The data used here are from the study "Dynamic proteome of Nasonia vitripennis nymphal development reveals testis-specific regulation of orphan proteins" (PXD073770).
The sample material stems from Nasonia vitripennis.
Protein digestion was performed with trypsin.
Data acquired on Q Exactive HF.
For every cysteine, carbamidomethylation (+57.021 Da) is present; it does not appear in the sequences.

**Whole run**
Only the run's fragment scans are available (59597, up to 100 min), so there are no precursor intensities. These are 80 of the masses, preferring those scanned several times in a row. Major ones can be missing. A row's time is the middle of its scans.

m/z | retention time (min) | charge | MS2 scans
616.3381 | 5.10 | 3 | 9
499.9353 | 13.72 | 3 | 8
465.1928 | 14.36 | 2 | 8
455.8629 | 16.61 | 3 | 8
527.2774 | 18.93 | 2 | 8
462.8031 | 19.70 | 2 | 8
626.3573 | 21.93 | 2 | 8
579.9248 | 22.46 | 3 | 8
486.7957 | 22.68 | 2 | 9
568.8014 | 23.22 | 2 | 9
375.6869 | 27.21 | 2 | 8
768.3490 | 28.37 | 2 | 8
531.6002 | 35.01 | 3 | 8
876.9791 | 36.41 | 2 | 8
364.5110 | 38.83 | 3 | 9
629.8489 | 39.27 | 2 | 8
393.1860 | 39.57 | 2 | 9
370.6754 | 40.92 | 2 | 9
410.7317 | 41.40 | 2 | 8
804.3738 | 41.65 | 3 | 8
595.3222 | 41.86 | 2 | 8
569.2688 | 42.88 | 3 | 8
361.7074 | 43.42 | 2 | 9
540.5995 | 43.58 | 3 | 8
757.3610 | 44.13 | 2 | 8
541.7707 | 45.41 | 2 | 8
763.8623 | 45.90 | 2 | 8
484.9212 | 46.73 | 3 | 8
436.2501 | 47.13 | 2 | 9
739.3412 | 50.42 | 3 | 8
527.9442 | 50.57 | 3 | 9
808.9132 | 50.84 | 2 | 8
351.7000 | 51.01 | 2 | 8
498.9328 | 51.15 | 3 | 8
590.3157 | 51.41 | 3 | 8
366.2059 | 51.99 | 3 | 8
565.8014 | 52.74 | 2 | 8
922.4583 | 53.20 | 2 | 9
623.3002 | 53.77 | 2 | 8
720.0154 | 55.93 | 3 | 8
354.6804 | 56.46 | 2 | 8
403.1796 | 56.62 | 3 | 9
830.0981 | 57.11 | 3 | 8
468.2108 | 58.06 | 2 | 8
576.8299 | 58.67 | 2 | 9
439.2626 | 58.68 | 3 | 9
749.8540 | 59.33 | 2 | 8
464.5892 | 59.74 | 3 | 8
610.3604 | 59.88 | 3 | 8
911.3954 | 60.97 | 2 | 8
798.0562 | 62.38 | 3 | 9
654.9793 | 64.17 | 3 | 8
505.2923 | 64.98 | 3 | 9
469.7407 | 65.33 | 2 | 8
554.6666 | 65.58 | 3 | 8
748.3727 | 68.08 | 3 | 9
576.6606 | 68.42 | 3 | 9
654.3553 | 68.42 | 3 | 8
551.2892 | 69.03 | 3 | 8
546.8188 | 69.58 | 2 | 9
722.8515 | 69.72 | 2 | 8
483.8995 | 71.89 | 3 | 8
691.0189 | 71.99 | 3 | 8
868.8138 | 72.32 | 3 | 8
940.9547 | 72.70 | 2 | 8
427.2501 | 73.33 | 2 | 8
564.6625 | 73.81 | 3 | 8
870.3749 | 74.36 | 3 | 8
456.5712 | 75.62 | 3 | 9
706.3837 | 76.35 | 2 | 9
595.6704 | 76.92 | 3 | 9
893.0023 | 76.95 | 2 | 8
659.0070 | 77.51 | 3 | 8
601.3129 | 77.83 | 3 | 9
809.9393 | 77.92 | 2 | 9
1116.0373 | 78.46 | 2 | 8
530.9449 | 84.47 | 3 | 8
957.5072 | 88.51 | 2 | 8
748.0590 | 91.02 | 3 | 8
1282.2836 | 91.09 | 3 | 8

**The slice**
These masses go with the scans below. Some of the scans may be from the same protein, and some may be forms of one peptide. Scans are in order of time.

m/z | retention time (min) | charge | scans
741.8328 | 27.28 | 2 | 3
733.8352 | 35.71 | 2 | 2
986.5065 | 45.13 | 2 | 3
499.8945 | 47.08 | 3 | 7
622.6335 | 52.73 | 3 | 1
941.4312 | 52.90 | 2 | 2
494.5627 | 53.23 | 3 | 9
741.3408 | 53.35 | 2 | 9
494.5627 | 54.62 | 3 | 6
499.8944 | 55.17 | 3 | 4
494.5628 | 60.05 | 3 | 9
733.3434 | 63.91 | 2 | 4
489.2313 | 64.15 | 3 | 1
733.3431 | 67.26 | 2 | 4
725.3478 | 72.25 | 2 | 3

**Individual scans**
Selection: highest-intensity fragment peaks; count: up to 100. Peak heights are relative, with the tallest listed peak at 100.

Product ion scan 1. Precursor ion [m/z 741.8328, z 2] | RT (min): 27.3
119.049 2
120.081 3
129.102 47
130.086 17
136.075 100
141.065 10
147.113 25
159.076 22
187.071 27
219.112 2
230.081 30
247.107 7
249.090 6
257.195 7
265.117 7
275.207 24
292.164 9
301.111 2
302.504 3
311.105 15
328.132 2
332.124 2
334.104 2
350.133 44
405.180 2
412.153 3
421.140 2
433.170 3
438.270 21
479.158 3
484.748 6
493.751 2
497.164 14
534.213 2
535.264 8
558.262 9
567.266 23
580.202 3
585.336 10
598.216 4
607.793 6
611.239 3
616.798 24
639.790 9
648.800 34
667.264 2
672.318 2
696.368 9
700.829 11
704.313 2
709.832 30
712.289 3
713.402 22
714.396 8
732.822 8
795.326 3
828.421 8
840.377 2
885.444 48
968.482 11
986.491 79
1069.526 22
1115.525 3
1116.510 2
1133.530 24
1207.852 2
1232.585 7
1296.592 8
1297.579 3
Rank 1: GEYM(+15.99)TGDQFYKK, probability 99%
Protein: Uncharacterized protein (A0A7M7IX93)
Fragment ions: 136.075 = Y immonium, 986.491 = y8, 885.444 = y7, 129.102 = y1-H2O, 350.133 = b3, 648.800 = y10 2+, 709.832 = p-CH4SO 2+, 187.071 = b2, 147.113 = y1, 1133.530 = y9, 616.798 = y10-CH4SO 2+, 275.207 = y2, 567.266 = y9 2+, 1069.526 = y9-CH4SO, 713.402 = y5, 159.076 = a2, 438.270 = y3, 130.086 = y1-NH3, 311.105 = int. YM(+15.99), 497.164 = b4, 968.482 = y8-H2O, 585.336 = y4, 639.790 = y10-H2O 2+, 558.262 = y9-H2O 2+, 696.368 = y5-NH3, 292.164 = int. YK, 732.822 = p-H2O 2+, 1296.592 = y10, 828.421 = y6, 535.264 = y9-CH4SO 2+, 1232.585 = y10-CH4SO, 257.195 = y2-H2O, 249.090 = int. M(+15.99)T, 484.748 = y8-H2O 2+, 598.216 = b5, 1115.525 = y9-H2O, 412.153 = int. YM(+15.99)T, 433.170 = b4-CH4SO, 479.158 = b4-H2O, 120.081 = F immonium, 580.202 = b5-H2O, 332.124 = b3-H2O, 704.313 = y11-H2O 2+, 1116.510 = y9-NH3, 421.140 = int. M(+15.99)TGD, 301.111 = int. GDQ, 493.751 = y8 2+

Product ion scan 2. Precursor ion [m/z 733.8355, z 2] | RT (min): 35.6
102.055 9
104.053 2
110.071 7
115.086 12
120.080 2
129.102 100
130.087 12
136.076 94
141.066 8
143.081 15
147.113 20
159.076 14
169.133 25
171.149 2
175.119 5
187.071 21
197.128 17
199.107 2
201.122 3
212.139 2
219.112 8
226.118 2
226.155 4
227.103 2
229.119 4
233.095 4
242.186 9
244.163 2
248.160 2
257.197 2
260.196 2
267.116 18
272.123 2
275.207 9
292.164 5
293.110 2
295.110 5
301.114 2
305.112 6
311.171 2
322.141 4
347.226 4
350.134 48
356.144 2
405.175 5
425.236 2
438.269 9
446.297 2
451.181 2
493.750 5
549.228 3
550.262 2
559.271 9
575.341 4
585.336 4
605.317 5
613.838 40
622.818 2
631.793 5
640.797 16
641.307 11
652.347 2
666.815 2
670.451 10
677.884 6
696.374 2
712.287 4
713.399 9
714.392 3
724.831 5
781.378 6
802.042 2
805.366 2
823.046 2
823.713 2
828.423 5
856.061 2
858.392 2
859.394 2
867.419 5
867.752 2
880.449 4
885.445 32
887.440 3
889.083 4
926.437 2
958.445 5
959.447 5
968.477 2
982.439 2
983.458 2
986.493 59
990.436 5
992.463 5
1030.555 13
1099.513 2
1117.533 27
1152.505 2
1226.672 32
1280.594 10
Against scan 1, the neutral mass is about 15.99 Da lighter. The peaks in common include scan 1's y2, y3, y4, y5, y6, y7, y8 and y8 2+. Moved by the same mass, divided by the ion's charge: scan 1's y9 to 1117.533, y9 2+ to 559.271, y10 to 1280.594, y10 2+ to 640.797.
Rank 1: GEYMTGDQFYKK, probability 99%
Protein: Uncharacterized protein (A0A7M7IX93)
Fragment ions: 129.102 = y1-H2O, 136.076 = Y immonium, 986.493 = y8, 350.134 = b3, 885.445 = y7, 1117.533 = y9, 187.071 = b2, 147.113 = y1, 267.116 = int. YM-CO, 640.797 = y10 2+, 159.076 = a2, 130.087 = y1-NH3, 1280.594 = y10, 713.399 = y5, 102.055 = E immonium, 275.207 = y2, 438.269 = y3, 559.271 = y9 2+, 724.831 = p-H2O 2+, 828.423 = y6, 631.793 = y10-H2O 2+, 292.164 = int. YK, 295.110 = int. YM, 493.750 = y8 2+, 585.336 = y4, 233.095 = int. MT, 322.141 = a3, 104.053 = M immonium, 696.374 = y5-NH3, 968.477 = y8-H2O, 120.080 = F immonium, 1099.513 = y9-H2O, 257.197 = y2-H2O, 550.262 = y9-H2O 2+, 301.114 = int. GDQ, 293.110 = int. EY

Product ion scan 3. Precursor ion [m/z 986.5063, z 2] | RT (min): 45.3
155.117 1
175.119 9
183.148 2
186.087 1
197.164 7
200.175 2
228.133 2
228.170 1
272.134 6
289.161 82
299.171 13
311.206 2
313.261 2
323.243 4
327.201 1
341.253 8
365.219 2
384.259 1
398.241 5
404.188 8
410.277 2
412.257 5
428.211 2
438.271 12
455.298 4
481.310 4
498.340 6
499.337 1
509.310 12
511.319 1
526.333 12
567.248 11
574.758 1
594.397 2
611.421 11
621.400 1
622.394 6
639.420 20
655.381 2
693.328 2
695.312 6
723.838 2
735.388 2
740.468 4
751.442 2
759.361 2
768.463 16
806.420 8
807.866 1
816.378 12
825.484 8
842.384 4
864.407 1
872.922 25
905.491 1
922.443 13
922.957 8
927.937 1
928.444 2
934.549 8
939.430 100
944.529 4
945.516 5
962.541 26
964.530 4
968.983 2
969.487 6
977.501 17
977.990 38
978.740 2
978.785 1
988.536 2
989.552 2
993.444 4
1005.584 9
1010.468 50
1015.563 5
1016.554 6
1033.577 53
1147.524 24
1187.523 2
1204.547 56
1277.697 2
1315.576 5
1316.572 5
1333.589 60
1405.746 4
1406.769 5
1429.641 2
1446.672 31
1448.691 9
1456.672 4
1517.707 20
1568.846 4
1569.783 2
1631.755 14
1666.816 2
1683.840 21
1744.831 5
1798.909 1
Rank 1: KVLNAIEGHAPFQYDNR, probability 99%
Protein: Uncharacterized protein (A0A7M7IX93)
Fragment ions: 939.430 = y7, 289.161 = y2, 1333.589 = y11, 1204.547 = y10, 1033.577 = b10, 1010.468 = y8, 977.990 = p-NH3 2+, 1446.672 = y12, 962.541 = b9, 872.922 = y15 2+, 1147.524 = y9, 1683.840 = b15, 639.420 = b6, 1517.707 = y13, 977.501 = p-H2O 2+, 768.463 = b7, 1631.755 = y14, 299.171 = int. LNA, 922.443 = y16 2+, 509.310 = b5-NH3, 438.271 = b4-NH3, 526.333 = b5, 816.378 = y14 2+, 567.248 = y4, 611.421 = a6, 175.119 = y1, 1005.584 = a10, 341.253 = b3, 825.484 = b8, 404.188 = y3, 934.549 = a9, 695.312 = y5, 1016.554 = b10-NH3, 498.340 = a5, 622.394 = b6-NH3, 272.134 = y2-NH3, 1744.831 = y15, 1316.572 = y11-NH3, 945.516 = b9-NH3, 1315.576 = y11-H2O, 412.257 = int. LNAI, 398.241 = int. VLNA, 1015.563 = b10-H2O, 842.384 = y6, 993.444 = y8-NH3, 323.243 = b3-H2O, 455.298 = b4, 1405.746 = b13, 944.529 = b9-H2O, 740.468 = a7, 1277.697 = b12, 1187.523 = y10-NH3, 228.133 = int. LN, 751.442 = b7-NH3, 1429.641 = y12-NH3, 723.838 = y12 2+, 759.361 = y13 2+, 428.211 = int. NAIE, 200.175 = a2, 313.261 = a3, 1666.816 = b15-NH3, 327.201 = int. VLN, 807.866 = y14-NH3 2+, 864.407 = y15-NH3 2+, 621.400 = b6-H2O, 186.087 = int. NA, 228.170 = b2

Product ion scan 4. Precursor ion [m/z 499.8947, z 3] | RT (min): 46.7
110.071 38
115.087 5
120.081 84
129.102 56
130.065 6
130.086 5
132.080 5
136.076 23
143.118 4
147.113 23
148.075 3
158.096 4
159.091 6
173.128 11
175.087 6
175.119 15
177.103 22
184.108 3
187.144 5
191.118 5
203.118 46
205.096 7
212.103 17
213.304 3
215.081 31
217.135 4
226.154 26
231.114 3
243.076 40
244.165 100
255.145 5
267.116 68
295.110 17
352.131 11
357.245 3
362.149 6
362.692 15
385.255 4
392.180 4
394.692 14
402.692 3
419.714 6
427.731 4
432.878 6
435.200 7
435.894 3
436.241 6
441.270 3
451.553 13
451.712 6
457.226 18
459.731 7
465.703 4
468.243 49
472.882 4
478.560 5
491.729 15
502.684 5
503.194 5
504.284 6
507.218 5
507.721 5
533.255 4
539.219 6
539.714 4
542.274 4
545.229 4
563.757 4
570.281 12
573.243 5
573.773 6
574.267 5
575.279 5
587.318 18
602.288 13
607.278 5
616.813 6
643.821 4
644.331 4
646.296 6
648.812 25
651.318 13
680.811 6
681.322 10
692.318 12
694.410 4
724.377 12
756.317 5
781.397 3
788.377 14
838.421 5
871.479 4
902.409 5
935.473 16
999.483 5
Rank 1: M(+15.99)FGFPNHMM(+31.99)LPK, probability 50%; M(+15.99)FGFPNHM(+31.99)MLPK, probability 40%
Protein: Uncharacterized protein (A0A7M7IX93)
Fragment ions for the leading candidate: 244.165 = y2, 120.081 = F immonium, 267.116 = a2, 129.102 = y1-H2O, 110.071 = H immonium, 226.154 = y2-H2O, 147.113 = y1, 295.110 = b2, 491.729 = y8-NH3 2+, 394.692 = y6 2+, 788.377 = y6, 651.318 = y5, 602.288 = y10 2+, 352.131 = b3, 435.200 = b4-CH4SO, 573.773 = y9 2+, 646.296 = b6-CH4SO, 451.712 = y7 2+, 130.086 = y1-NH3, 902.409 = y7, 478.560 = p-CH4SO 3+, 756.317 = int. PNHMM(+31.99)L, 231.114 = b2-CH4SO, 357.245 = y3

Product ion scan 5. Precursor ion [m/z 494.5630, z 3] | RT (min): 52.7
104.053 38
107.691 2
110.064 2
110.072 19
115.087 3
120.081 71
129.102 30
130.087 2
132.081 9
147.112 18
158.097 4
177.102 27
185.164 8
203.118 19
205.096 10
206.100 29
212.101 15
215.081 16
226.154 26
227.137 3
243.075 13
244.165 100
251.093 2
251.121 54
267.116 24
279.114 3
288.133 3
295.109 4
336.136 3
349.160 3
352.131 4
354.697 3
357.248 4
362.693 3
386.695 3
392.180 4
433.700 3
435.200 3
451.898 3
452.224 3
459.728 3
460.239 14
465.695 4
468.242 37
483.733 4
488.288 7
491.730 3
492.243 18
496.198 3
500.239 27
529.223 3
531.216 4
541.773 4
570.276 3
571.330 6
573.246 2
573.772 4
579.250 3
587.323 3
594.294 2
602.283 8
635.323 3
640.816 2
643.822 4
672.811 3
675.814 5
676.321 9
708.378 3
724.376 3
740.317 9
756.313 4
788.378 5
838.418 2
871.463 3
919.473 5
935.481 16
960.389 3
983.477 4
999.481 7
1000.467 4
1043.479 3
Rank 1: MFGFPNHM(+15.99)M(+15.99)LPK, probability 70%; M(+15.99)FGFPNHM(+15.99)MLPK, probability 15%; MFGFPNH(+15.99)M(+15.99)MLPK, probability 10%
Protein: Uncharacterized protein (A0A7M7IX93)
Fragment ions for the leading candidate: 244.165 = y2, 120.081 = F immonium, 251.121 = a2, 104.053 = M immonium, 468.242 = y8-CH4SO 2+, 129.102 = y1-H2O, 500.239 = y8 2+, 177.102 = int. FG-CO, 226.154 = y2-H2O, 110.072 = H immonium, 147.112 = y1, 212.101 = int. PN, 205.096 = int. FG, 602.283 = y10 2+, 999.481 = y8, 788.378 = y6, 675.814 = y11 2+, 541.773 = y9-CH4SO 2+, 643.822 = y11-CH4SO 2+, 357.248 = y3, 573.772 = y9 2+, 756.313 = int. PNHM(+15.99)M(+15.99)L, 349.160 = int. PNH, 491.730 = y8-NH3 2+, 336.136 = b3, 279.114 = b2, 960.389 = b8-H2O, 227.137 = y2-NH3, 724.376 = y6-CH4SO, 587.323 = y5-CH4SO, 496.198 = int. PNHM(+15.99), 130.087 = y1-NH3, 838.418 = y7-CH4SO

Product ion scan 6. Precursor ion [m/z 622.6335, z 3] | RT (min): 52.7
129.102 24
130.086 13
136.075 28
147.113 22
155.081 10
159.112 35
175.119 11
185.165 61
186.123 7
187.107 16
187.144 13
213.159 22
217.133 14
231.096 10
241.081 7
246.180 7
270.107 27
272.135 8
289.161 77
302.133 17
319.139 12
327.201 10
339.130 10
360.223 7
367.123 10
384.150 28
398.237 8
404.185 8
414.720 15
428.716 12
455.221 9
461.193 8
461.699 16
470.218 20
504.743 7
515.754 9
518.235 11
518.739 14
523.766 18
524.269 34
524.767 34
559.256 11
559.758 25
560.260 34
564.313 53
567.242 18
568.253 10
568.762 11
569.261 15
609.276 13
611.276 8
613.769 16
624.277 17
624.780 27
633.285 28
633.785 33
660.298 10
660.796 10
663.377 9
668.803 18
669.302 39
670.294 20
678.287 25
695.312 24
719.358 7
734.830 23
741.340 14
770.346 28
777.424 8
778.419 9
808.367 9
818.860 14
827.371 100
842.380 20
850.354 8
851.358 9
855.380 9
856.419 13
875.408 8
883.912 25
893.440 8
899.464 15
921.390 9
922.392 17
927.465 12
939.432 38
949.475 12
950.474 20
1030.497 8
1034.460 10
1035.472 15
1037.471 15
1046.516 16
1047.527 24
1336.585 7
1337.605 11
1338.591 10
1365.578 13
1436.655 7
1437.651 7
Relative to scan 3, this peptide measures about 106.12 Da lighter. Shared peaks include that scan's y1, y2, y3, y4, y5, y6 and y7. Moved by the same mass: that scan's b8 to 719.358 (b7 here), b9 to 856.419 (b8 here), b10 to 927.465 (b9 here).
Rank 1: VLNAIEGHAPFQYDNR plus a sodium ion in place of a proton (+21.982 Da), site not determined, probability 90%
Protein: Uncharacterized protein (A0A7M7IX93)
Fragment ions: 827.371 = y14 2+, 289.161 = y2, 185.165 = a2, 939.432 = y7, 136.075 = Y immonium, 770.346 = y13 2+, 678.287 = y11 2+, 883.912 = y15 2+, 695.312 = y5, 734.830 = y12 2+, 213.159 = b2, 470.218 = y7 2+, 842.380 = y6, 567.242 = y4, 922.392 = y7-NH3, 461.699 = y7-NH3 2+, 899.464 = a9, 818.860 = y14-NH3 2+, 856.419 = b8, 927.465 = b9, 428.716 = b8 2+, 175.119 = y1, 327.201 = b3, 875.408 = y15-NH3 2+, 398.237 = b4, 272.135 = y2-NH3, 404.185 = y3, 719.358 = b7

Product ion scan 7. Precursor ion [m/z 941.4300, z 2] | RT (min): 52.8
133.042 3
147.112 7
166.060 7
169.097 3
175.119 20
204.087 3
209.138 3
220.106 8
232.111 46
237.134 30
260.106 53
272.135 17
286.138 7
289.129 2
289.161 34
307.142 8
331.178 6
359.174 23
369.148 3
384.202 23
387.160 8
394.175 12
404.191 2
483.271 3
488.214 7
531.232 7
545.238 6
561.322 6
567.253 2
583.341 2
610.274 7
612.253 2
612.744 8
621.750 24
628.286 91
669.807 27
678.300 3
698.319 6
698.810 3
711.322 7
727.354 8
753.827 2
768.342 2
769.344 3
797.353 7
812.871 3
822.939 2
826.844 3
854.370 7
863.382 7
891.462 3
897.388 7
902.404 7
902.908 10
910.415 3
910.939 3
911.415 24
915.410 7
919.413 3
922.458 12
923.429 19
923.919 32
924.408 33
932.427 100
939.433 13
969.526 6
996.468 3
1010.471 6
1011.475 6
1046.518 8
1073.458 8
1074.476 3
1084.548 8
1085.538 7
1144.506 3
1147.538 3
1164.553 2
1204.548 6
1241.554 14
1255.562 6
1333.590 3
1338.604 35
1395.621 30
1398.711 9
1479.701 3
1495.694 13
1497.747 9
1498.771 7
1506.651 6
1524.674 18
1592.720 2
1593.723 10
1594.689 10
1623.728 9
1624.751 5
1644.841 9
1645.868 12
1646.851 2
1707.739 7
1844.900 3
Compared with scan 6, this peptide measures about 15.97 Da heavier. The peaks in common include that scan's y1, y2, y3, y4 and y7.
Rank 1: VLNAIEGHAPFQYDNR with a calcium ion in place of two protons (+37.947 Da); the site is not settled, probability 90%
Protein: Uncharacterized protein (A0A7M7IX93)
Fragment ions: 932.427 = p-H2O 2+, 289.161 = y2, 175.119 = y1, 272.135 = y2-NH3, 939.433 = y7, 1593.723 = b14, 387.160 = y3-NH3, 854.370 = b15 2+, 1707.739 = b15, 797.353 = b14 2+, 1011.475 = y8 iso1, 1010.471 = y8, 1204.548 = y10, 1147.538 = y9, 826.844 = y14-NH3 2+, 567.253 = y4, 404.191 = y3

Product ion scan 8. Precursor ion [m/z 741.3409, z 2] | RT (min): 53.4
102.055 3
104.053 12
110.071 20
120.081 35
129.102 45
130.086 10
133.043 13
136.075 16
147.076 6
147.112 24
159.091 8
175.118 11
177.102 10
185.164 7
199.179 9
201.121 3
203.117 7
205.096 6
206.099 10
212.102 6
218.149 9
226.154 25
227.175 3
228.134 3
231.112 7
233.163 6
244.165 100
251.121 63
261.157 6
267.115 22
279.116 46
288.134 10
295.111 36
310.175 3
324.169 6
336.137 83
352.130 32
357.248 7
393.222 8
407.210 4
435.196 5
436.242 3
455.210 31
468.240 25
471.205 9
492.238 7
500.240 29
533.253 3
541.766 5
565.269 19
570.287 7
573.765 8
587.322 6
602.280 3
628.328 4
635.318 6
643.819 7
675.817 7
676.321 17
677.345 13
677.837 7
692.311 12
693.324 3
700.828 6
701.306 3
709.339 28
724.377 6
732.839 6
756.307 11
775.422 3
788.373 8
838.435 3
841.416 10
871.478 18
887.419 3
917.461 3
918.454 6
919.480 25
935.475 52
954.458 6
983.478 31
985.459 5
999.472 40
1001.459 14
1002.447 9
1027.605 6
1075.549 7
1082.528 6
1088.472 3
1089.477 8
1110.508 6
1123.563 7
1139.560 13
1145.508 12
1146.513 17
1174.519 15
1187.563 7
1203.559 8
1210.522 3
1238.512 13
Rank 1: MFGFPNHM(+15.99)M(+15.99)LPK, probability 99%
Protein: Uncharacterized protein (A0A7M7IX93)
Fragment ions: 244.165 = y2, 336.137 = b3, 251.121 = a2, 935.475 = y8-CH4SO, 279.116 = b2, 129.102 = y1-H2O, 999.472 = y8, 120.081 = F immonium, 500.240 = y8 2+, 709.339 = p-CH4SO 2+, 226.154 = y2-H2O, 468.240 = y8-CH4SO 2+, 147.112 = y1, 110.071 = H immonium, 1174.519 = b10-CH4SO, 1139.560 = y10-CH4SO, 1238.512 = b10, 104.053 = M immonium, 130.086 = y1-NH3, 788.373 = y6, 1203.559 = y10, 675.817 = y11 2+, 643.819 = y11-CH4SO 2+, 570.287 = y10-CH4SO 2+, 357.248 = y3, 587.322 = y5-CH4SO, 724.377 = y6-CH4SO, 602.280 = y10 2+, 1210.522 = a10

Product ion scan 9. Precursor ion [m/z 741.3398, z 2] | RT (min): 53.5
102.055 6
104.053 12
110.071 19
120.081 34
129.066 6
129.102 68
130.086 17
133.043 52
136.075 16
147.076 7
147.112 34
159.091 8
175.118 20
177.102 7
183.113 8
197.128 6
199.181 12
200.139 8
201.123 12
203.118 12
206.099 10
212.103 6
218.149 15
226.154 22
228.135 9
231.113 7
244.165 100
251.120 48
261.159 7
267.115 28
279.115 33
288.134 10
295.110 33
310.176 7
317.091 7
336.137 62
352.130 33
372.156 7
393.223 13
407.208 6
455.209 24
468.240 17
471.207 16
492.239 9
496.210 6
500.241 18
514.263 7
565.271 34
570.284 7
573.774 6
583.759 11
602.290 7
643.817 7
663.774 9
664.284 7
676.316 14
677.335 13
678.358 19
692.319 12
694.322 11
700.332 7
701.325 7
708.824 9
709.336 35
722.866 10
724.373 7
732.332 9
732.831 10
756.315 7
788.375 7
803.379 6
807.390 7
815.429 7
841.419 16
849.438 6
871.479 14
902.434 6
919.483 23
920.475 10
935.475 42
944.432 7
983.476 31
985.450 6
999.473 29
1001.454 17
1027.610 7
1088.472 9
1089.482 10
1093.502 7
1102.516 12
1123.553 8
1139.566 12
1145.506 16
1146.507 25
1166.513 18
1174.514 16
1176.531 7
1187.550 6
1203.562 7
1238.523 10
The same precursor as scan 8 and at about the same time. Recurring here: that scan's b10, y1, y2, y6, y8, y8 2+, y10 and y10 2+.
Rank 1: MFGFPNHM(+15.99)M(+15.99)LPK, probability 99%
Protein: Uncharacterized protein (A0A7M7IX93)
Fragment ions: 244.165 = y2, 129.102 = y1-H2O, 336.137 = b3, 251.120 = a2, 935.475 = y8-CH4SO, 709.336 = p-CH4SO 2+, 120.081 = F immonium, 147.112 = y1, 279.115 = b2, 999.473 = y8, 226.154 = y2-H2O, 110.071 = H immonium, 500.241 = y8 2+, 468.240 = y8-CH4SO 2+, 130.086 = y1-NH3, 1174.514 = b10-CH4SO, 1139.566 = y10-CH4SO, 104.053 = M immonium, 1238.523 = b10, 732.831 = p-NH3 2+, 732.332 = p-H2O 2+, 602.290 = y10 2+, 788.375 = y6, 1203.562 = y10, 570.284 = y10-CH4SO 2+, 756.315 = int. PNHM(+15.99)M(+15.99)L, 573.774 = y9 2+

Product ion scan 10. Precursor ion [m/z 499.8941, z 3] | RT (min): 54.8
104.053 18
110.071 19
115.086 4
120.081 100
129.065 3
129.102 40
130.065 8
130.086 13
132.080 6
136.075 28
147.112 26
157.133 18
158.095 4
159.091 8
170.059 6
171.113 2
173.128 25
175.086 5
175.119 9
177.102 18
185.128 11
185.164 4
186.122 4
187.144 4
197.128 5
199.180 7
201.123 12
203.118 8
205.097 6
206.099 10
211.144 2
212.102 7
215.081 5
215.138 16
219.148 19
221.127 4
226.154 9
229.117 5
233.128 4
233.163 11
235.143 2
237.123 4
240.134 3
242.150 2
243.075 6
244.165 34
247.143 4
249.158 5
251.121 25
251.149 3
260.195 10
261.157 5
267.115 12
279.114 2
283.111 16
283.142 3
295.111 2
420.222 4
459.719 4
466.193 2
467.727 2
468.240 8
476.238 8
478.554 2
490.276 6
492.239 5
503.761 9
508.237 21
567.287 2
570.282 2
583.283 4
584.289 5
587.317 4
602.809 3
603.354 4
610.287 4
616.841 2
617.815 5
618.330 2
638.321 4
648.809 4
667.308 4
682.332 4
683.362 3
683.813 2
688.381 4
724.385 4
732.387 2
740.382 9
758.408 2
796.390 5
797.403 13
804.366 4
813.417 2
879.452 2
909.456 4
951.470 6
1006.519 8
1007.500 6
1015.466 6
Compared with scan 8, this peptide measures about 15.99 Da heavier. Shared peaks include that scan's b2, y1 and y2. Shifted by that mass, divided by the ion's charge: scan 8's y6 to 804.366, y8 to 1015.466, y8 2+ to 508.237, y10 2+ to 610.287, y11 2+ to 683.813.
Rank 1: MFGFPNHM(+15.99)M(+31.99)LPK, probability 90%
Protein: Uncharacterized protein (A0A7M7IX93)
Fragment ions: 120.081 = F immonium, 129.102 = y1-H2O, 244.165 = y2, 147.112 = y1, 251.121 = a2, 508.237 = y8 2+, 110.071 = H immonium, 104.053 = M immonium, 130.086 = y1-NH3, 226.154 = y2-H2O, 476.238 = y8-CH4SO 2+, 1015.466 = y8, 951.470 = y8-CH4SO, 459.719 = y7 2+, 667.308 = y5, 804.366 = y6, 610.287 = y10 2+, 683.813 = y11 2+, 279.114 = b2

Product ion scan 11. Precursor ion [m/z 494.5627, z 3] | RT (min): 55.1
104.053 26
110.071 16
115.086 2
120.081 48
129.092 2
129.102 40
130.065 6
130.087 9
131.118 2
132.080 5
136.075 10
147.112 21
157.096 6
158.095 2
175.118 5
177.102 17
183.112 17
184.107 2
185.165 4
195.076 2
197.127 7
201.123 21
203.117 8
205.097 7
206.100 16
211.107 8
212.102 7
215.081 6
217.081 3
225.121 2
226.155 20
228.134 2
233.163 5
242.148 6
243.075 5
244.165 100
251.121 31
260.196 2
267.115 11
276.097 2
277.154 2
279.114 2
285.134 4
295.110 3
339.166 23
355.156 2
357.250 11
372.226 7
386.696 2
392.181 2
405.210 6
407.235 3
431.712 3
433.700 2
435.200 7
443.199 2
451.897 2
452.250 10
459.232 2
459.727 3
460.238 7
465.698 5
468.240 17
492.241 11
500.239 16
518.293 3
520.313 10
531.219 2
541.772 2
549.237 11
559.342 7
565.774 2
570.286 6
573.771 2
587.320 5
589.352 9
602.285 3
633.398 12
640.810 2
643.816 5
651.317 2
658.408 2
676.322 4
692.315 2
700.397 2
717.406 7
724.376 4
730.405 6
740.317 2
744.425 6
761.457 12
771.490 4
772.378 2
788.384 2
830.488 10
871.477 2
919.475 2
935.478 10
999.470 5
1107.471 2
Same neutral mass as scan 8, at another charge, but 2 min later. Recurring here: that scan's b2, y1, y2, y3, y6, y8, y8 2+ and y10 2+.
Rank 1: MFGFPNHM(+15.99)M(+15.99)LPK, probability 99%
Protein: Uncharacterized protein (A0A7M7IX93)
Fragment ions: 244.165 = y2, 120.081 = F immonium, 129.102 = y1-H2O, 251.121 = a2, 104.053 = M immonium, 147.112 = y1, 226.155 = y2-H2O, 468.240 = y8-CH4SO 2+, 110.071 = H immonium, 500.239 = y8 2+, 357.250 = y3, 935.478 = y8-CH4SO, 130.087 = y1-NH3, 570.286 = y10-CH4SO 2+, 999.470 = y8, 587.320 = y5-CH4SO, 724.376 = y6-CH4SO, 602.285 = y10 2+, 279.114 = b2, 788.384 = y6, 651.317 = y5, 443.199 = y7-NH3 2+, 541.772 = y9-CH4SO 2+, 573.771 = y9 2+

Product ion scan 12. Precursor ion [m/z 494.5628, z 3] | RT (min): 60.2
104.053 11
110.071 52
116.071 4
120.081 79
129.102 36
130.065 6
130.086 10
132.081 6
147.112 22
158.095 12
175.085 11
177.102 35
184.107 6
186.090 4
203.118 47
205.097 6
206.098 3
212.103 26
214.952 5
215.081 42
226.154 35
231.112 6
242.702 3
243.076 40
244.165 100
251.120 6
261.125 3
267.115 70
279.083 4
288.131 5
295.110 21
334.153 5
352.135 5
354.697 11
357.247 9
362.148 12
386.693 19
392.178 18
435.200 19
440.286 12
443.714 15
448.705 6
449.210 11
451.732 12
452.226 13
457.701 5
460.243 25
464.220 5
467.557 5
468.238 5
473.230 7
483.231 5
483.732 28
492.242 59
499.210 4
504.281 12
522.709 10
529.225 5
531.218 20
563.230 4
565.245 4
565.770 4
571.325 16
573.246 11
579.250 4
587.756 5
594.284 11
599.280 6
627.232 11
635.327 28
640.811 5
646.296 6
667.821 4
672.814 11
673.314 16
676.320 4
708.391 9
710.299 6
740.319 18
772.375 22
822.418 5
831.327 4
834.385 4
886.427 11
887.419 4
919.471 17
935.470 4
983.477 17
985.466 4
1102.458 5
The same precursor as scan 11, but 5 min later. A modification may sit on another residue here, which would move the fragments between the two sites. The peaks in common include that scan's y1, y2 and y3.
Rank 1: M(+15.99)FGFPNHMM(+15.99)LPK, probability 95%
Protein: Uncharacterized protein (A0A7M7IX93)
Fragment ions: 244.165 = y2, 120.081 = F immonium, 267.115 = a2, 492.242 = y8 2+, 110.071 = H immonium, 129.102 = y1-H2O, 177.102 = int. FG-CO, 226.154 = y2-H2O, 635.327 = y5, 483.732 = y8-NH3 2+, 212.103 = int. PN, 460.243 = y8-CH4SO 2+, 147.112 = y1, 772.375 = y6, 295.110 = b2, 386.693 = y6 2+, 435.200 = y7-NH3 2+, 740.319 = int. PNHMM(+15.99)L, 983.477 = y8, 571.325 = y5-CH4SO, 443.714 = y7 2+, 504.281 = y4, 440.286 = y4-CH4SO, 104.053 = M immonium, 627.232 = int. PNHMM(+15.99), 886.427 = y7, 594.284 = y10 2+, 354.697 = y6-CH4SO 2+, 130.086 = y1-NH3, 357.247 = y3, 473.230 = p-CH4SO 3+, 646.296 = b6-CH4SO, 710.299 = b6, 205.097 = int. FG, 184.107 = int. PN-CO, 231.112 = b2-CH4SO, 529.225 = int. HMM(+15.99)L, 288.131 = b3-CH4SO, 352.135 = b3, 499.210 = b4, 565.770 = y9 2+, 667.821 = y11 2+, 279.083 = int. MM(+15.99), 563.230 = b9 2+, 261.125 = int. M(+15.99)L

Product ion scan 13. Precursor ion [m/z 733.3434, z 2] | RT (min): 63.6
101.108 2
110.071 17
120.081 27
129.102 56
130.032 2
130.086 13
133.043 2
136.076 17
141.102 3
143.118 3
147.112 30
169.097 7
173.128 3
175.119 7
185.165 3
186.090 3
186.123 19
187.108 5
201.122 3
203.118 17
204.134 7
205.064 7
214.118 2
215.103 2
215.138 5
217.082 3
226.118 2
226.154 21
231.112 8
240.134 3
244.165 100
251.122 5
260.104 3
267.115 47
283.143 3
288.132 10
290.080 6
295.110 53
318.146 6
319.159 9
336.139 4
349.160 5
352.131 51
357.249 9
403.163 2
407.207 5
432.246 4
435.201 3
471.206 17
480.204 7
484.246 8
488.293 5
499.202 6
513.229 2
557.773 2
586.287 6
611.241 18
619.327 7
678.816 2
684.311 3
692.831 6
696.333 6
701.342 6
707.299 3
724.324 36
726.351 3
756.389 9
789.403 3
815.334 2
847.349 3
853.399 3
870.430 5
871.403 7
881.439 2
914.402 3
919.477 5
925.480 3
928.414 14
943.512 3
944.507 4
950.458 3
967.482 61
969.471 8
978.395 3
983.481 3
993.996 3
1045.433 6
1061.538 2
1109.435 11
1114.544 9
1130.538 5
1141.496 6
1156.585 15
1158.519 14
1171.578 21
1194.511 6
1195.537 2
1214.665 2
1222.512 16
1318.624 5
Relative to scan 9, this peptide measures about 15.99 Da lighter. Recurring here: that scan's y1 and y2. Moved by the same mass: that scan's b10 to 1222.512.
Rank 1: M(+15.99)FGFPNHMMLPK, probability 99%
Protein: Uncharacterized protein (A0A7M7IX93)
Fragment ions: 244.165 = y2, 967.482 = y8, 129.102 = y1-H2O, 295.110 = b2, 352.131 = b3, 267.115 = a2, 724.324 = p-H2O 2+, 147.112 = y1, 120.081 = F immonium, 226.154 = y2-H2O, 1171.578 = y10, 611.241 = int. PNHMM, 471.206 = a4, 110.071 = H immonium, 1222.512 = b10, 1158.519 = b10-CH4SO, 130.086 = y1-NH3, 1109.435 = b9, 288.132 = b3-CH4SO, 756.389 = y6, 357.249 = y3, 1114.544 = y9, 484.246 = y8 2+, 231.112 = b2-CH4SO, 480.204 = int. PNHM, 619.327 = y5, 1045.433 = b9-CH4SO, 499.202 = b4, 701.342 = p-CH4SO 2+, 586.287 = y10 2+, 488.293 = y4, 870.430 = y7, 1318.624 = y11, 349.160 = int. PNH, 978.395 = b8, 435.201 = b4-CH4SO, 950.458 = y8-NH3, 847.349 = b7, 853.399 = y7-NH3, 513.229 = int. HMML, 557.773 = y9 2+, 101.108 = K immonium

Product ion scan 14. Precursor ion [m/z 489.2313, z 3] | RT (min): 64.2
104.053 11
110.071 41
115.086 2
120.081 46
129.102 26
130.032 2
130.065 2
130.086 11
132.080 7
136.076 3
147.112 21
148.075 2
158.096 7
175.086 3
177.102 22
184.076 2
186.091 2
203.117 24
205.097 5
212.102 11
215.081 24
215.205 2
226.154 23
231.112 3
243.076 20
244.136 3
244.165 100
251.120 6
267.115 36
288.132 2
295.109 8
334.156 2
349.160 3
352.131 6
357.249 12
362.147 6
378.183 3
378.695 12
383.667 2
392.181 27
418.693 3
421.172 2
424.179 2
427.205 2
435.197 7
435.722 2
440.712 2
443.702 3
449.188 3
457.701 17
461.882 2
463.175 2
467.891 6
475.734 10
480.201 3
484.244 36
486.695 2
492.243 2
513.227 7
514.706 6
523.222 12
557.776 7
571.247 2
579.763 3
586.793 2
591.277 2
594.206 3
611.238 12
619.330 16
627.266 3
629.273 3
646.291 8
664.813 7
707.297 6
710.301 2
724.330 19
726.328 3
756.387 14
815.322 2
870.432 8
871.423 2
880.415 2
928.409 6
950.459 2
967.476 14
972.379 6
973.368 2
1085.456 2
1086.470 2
Same neutral mass as scan 13, in a different charge state. The peaks in common include that scan's y2, y3, y5, y6, y7, y8, y8 2+ and y9 2+.
Rank 1: M(+15.99)FGFPNHMMLPK, probability 99%
Protein: Uncharacterized protein (A0A7M7IX93)
Fragment ions: 244.165 = y2, 120.081 = F immonium, 110.071 = H immonium, 267.115 = a2, 484.244 = y8 2+, 129.102 = y1-H2O, 226.154 = y2-H2O, 177.102 = int. FG-CO, 147.112 = y1, 619.330 = y5, 756.387 = y6, 967.476 = y8, 611.238 = int. PNHMM, 357.249 = y3, 378.695 = y6 2+, 104.053 = M immonium, 130.086 = y1-NH3, 212.102 = int. PN, 475.734 = y8-NH3 2+, 646.291 = b6-CH4SO, 295.109 = b2, 870.432 = y7, 513.227 = int. HMML, 557.776 = y9 2+, 352.131 = b3, 205.097 = int. FG, 480.201 = int. PNHM, 349.160 = int. PNH, 231.112 = b2-CH4SO, 427.205 = y7-NH3 2+, 424.179 = b7 2+, 950.459 = y8-NH3, 288.132 = b3-CH4SO, 710.301 = b6, 435.722 = y7 2+

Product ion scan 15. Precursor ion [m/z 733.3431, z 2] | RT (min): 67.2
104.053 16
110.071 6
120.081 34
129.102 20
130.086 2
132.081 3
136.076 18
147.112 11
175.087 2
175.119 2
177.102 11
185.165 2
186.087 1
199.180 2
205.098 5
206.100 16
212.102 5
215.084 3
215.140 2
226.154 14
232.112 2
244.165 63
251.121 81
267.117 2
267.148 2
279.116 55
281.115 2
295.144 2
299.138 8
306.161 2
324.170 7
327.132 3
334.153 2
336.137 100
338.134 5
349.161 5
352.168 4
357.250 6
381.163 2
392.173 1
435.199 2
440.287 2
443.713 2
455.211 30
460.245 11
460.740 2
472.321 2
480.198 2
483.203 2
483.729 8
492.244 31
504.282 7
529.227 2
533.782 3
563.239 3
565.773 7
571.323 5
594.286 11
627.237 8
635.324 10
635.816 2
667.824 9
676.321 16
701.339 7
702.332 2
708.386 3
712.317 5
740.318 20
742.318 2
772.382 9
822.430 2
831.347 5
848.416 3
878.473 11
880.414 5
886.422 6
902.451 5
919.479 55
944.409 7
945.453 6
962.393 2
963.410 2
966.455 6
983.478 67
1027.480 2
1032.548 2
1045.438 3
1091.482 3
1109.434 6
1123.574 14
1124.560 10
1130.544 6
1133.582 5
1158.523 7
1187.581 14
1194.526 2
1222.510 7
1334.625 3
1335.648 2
The same neutral mass as scan 14, in a different charge state, but 3 min later. A modification may sit on another residue here, which would move the fragments between the two sites. Recurring here: scan 14's y1, y2 and y3.
Rank 1: MFGFPNHMM(+15.99)LPK, probability 98%
Protein: Uncharacterized protein (A0A7M7IX93)
Fragment ions: 336.137 = b3, 251.121 = a2, 983.478 = y8, 244.165 = y2, 279.116 = b2, 919.479 = y8-CH4SO, 120.081 = F immonium, 492.244 = y8 2+, 455.211 = a4, 740.318 = int. PNHMM(+15.99)L, 129.102 = y1-H2O, 104.053 = M immonium, 1187.581 = y10, 1123.574 = y10-CH4SO, 226.154 = y2-H2O, 460.245 = y8-CH4SO 2+, 147.112 = y1, 177.102 = int. FG-CO, 594.286 = y10 2+, 635.324 = y5, 772.382 = y6, 667.824 = y11 2+, 483.729 = y8-NH3 2+, 627.237 = int. PNHMM(+15.99), 504.282 = y4, 565.773 = y9 2+, 1222.510 = b10, 701.339 = p-CH4SO 2+, 1158.523 = b10-CH4SO, 357.250 = y3, 886.422 = y7, 1109.434 = b9, 966.455 = y8-NH3, 110.071 = H immonium, 1130.544 = y9, 571.323 = y5-CH4SO, 831.347 = b7, 205.098 = int. FG, 349.161 = int. PNH, 212.102 = int. PN, 1045.438 = b9-CH4SO, 708.386 = y6-CH4SO, 1334.625 = y11, 130.086 = y1-NH3, 1194.526 = a10, 480.198 = int. PNHM, 962.393 = b8, 483.203 = b4, 822.430 = y7-CH4SO, 435.199 = y7-NH3 2+, 529.227 = int. HMM(+15.99)L, 443.713 = y7 2+, 440.287 = y4-CH4SO

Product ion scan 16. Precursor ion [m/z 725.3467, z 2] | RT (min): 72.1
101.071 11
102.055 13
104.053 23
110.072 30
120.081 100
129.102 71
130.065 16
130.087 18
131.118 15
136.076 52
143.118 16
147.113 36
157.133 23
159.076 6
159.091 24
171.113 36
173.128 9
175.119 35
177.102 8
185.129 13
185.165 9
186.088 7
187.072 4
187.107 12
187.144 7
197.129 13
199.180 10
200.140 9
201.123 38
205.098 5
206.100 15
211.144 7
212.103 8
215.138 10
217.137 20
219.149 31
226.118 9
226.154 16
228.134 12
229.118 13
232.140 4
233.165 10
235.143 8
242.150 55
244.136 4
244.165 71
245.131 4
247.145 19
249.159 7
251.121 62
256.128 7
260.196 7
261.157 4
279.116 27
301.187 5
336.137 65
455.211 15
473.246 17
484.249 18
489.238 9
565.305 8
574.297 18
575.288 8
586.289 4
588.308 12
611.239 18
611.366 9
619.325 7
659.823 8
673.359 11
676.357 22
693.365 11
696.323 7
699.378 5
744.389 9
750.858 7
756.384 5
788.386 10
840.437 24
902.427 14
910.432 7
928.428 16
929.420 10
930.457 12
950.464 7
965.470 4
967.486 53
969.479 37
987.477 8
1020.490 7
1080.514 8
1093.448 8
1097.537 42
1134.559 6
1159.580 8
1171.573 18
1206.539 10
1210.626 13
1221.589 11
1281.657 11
Relative to scan 15, the neutral mass is about 15.99 Da lighter. The peaks in common include scan 15's b2, b3, y1 and y2. Moved by the same mass: scan 15's b9 to 1093.448, b10 to 1206.539, y5 to 619.325, y6 to 756.384, y8 to 967.486.
Rank 1: MFGFPNHMMLPK, probability 99%
Protein: Uncharacterized protein (A0A7M7IX93)
Fragment ions: 120.081 = F immonium, 129.102 = y1-H2O, 244.165 = y2, 336.137 = b3, 251.121 = a2, 967.486 = y8, 1097.537 = y9-NH3, 147.113 = y1, 110.072 = H immonium, 279.116 = b2, 104.053 = M immonium, 1171.573 = y10, 130.087 = y1-NH3, 611.239 = int. PNHMM, 484.249 = y8 2+, 226.154 = y2-H2O, 1206.539 = b10, 659.823 = y11 2+, 1093.448 = b9, 619.325 = y5, 950.464 = y8-NH3, 756.384 = y6, 586.289 = y10 2+
Probable second peptide in the scan: FVVDLDKNIDINDVTPNSR, charge 3, m/z 725.38; its peaks: 175.119 = y1, 247.145 = b2, 473.246 = y4, 574.297 = y5, 673.359 = y6, 788.386 = y7, 902.427 = y8

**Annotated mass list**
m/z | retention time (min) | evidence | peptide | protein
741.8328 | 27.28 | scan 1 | GEYM(+15.99)TGDQFYKK | Uncharacterized protein (A0A7M7IX93)
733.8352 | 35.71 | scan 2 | GEYMTGDQFYKK | Uncharacterized protein (A0A7M7IX93)
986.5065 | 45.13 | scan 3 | KVLNAIEGHAPFQYDNR | Uncharacterized protein (A0A7M7IX93)
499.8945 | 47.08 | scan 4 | M(+15.99)FGFPNHMM(+31.99)LPK (site uncertain) | Uncharacterized protein (A0A7M7IX93)
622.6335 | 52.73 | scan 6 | VLNAIEGHAPFQYDNR, carrying a sodium ion in place of a proton (+21.982 Da) at an undetermined site | Uncharacterized protein (A0A7M7IX93)
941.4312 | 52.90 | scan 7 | VLNAIEGHAPFQYDNR + a calcium ion in place of two protons (+37.947 Da) (site open) | Uncharacterized protein (A0A7M7IX93)
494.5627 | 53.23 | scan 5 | MFGFPNHM(+15.99)M(+15.99)LPK (site uncertain) | Uncharacterized protein (A0A7M7IX93)
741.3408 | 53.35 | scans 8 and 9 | MFGFPNHM(+15.99)M(+15.99)LPK | Uncharacterized protein (A0A7M7IX93)
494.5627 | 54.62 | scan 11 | MFGFPNHM(+15.99)M(+15.99)LPK | Uncharacterized protein (A0A7M7IX93)
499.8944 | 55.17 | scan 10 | MFGFPNHM(+15.99)M(+31.99)LPK | Uncharacterized protein (A0A7M7IX93)
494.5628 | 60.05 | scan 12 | M(+15.99)FGFPNHMM(+15.99)LPK | Uncharacterized protein (A0A7M7IX93)
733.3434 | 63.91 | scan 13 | M(+15.99)FGFPNHMMLPK | Uncharacterized protein (A0A7M7IX93)
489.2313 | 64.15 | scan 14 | M(+15.99)FGFPNHMMLPK | Uncharacterized protein (A0A7M7IX93)
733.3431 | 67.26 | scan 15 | MFGFPNHMM(+15.99)LPK | Uncharacterized protein (A0A7M7IX93)
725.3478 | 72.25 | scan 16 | MFGFPNHMMLPK | Uncharacterized protein (A0A7M7IX93)

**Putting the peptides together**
- Scans 1, 2, 3, 4, 5, 6, 7, 8, 9, 10, 11, 12, 13, 14, 15 and 16: 4 peptides of Uncharacterized protein (A0A7M7IX93). These scans cover residues 582-621 of its 698 residues.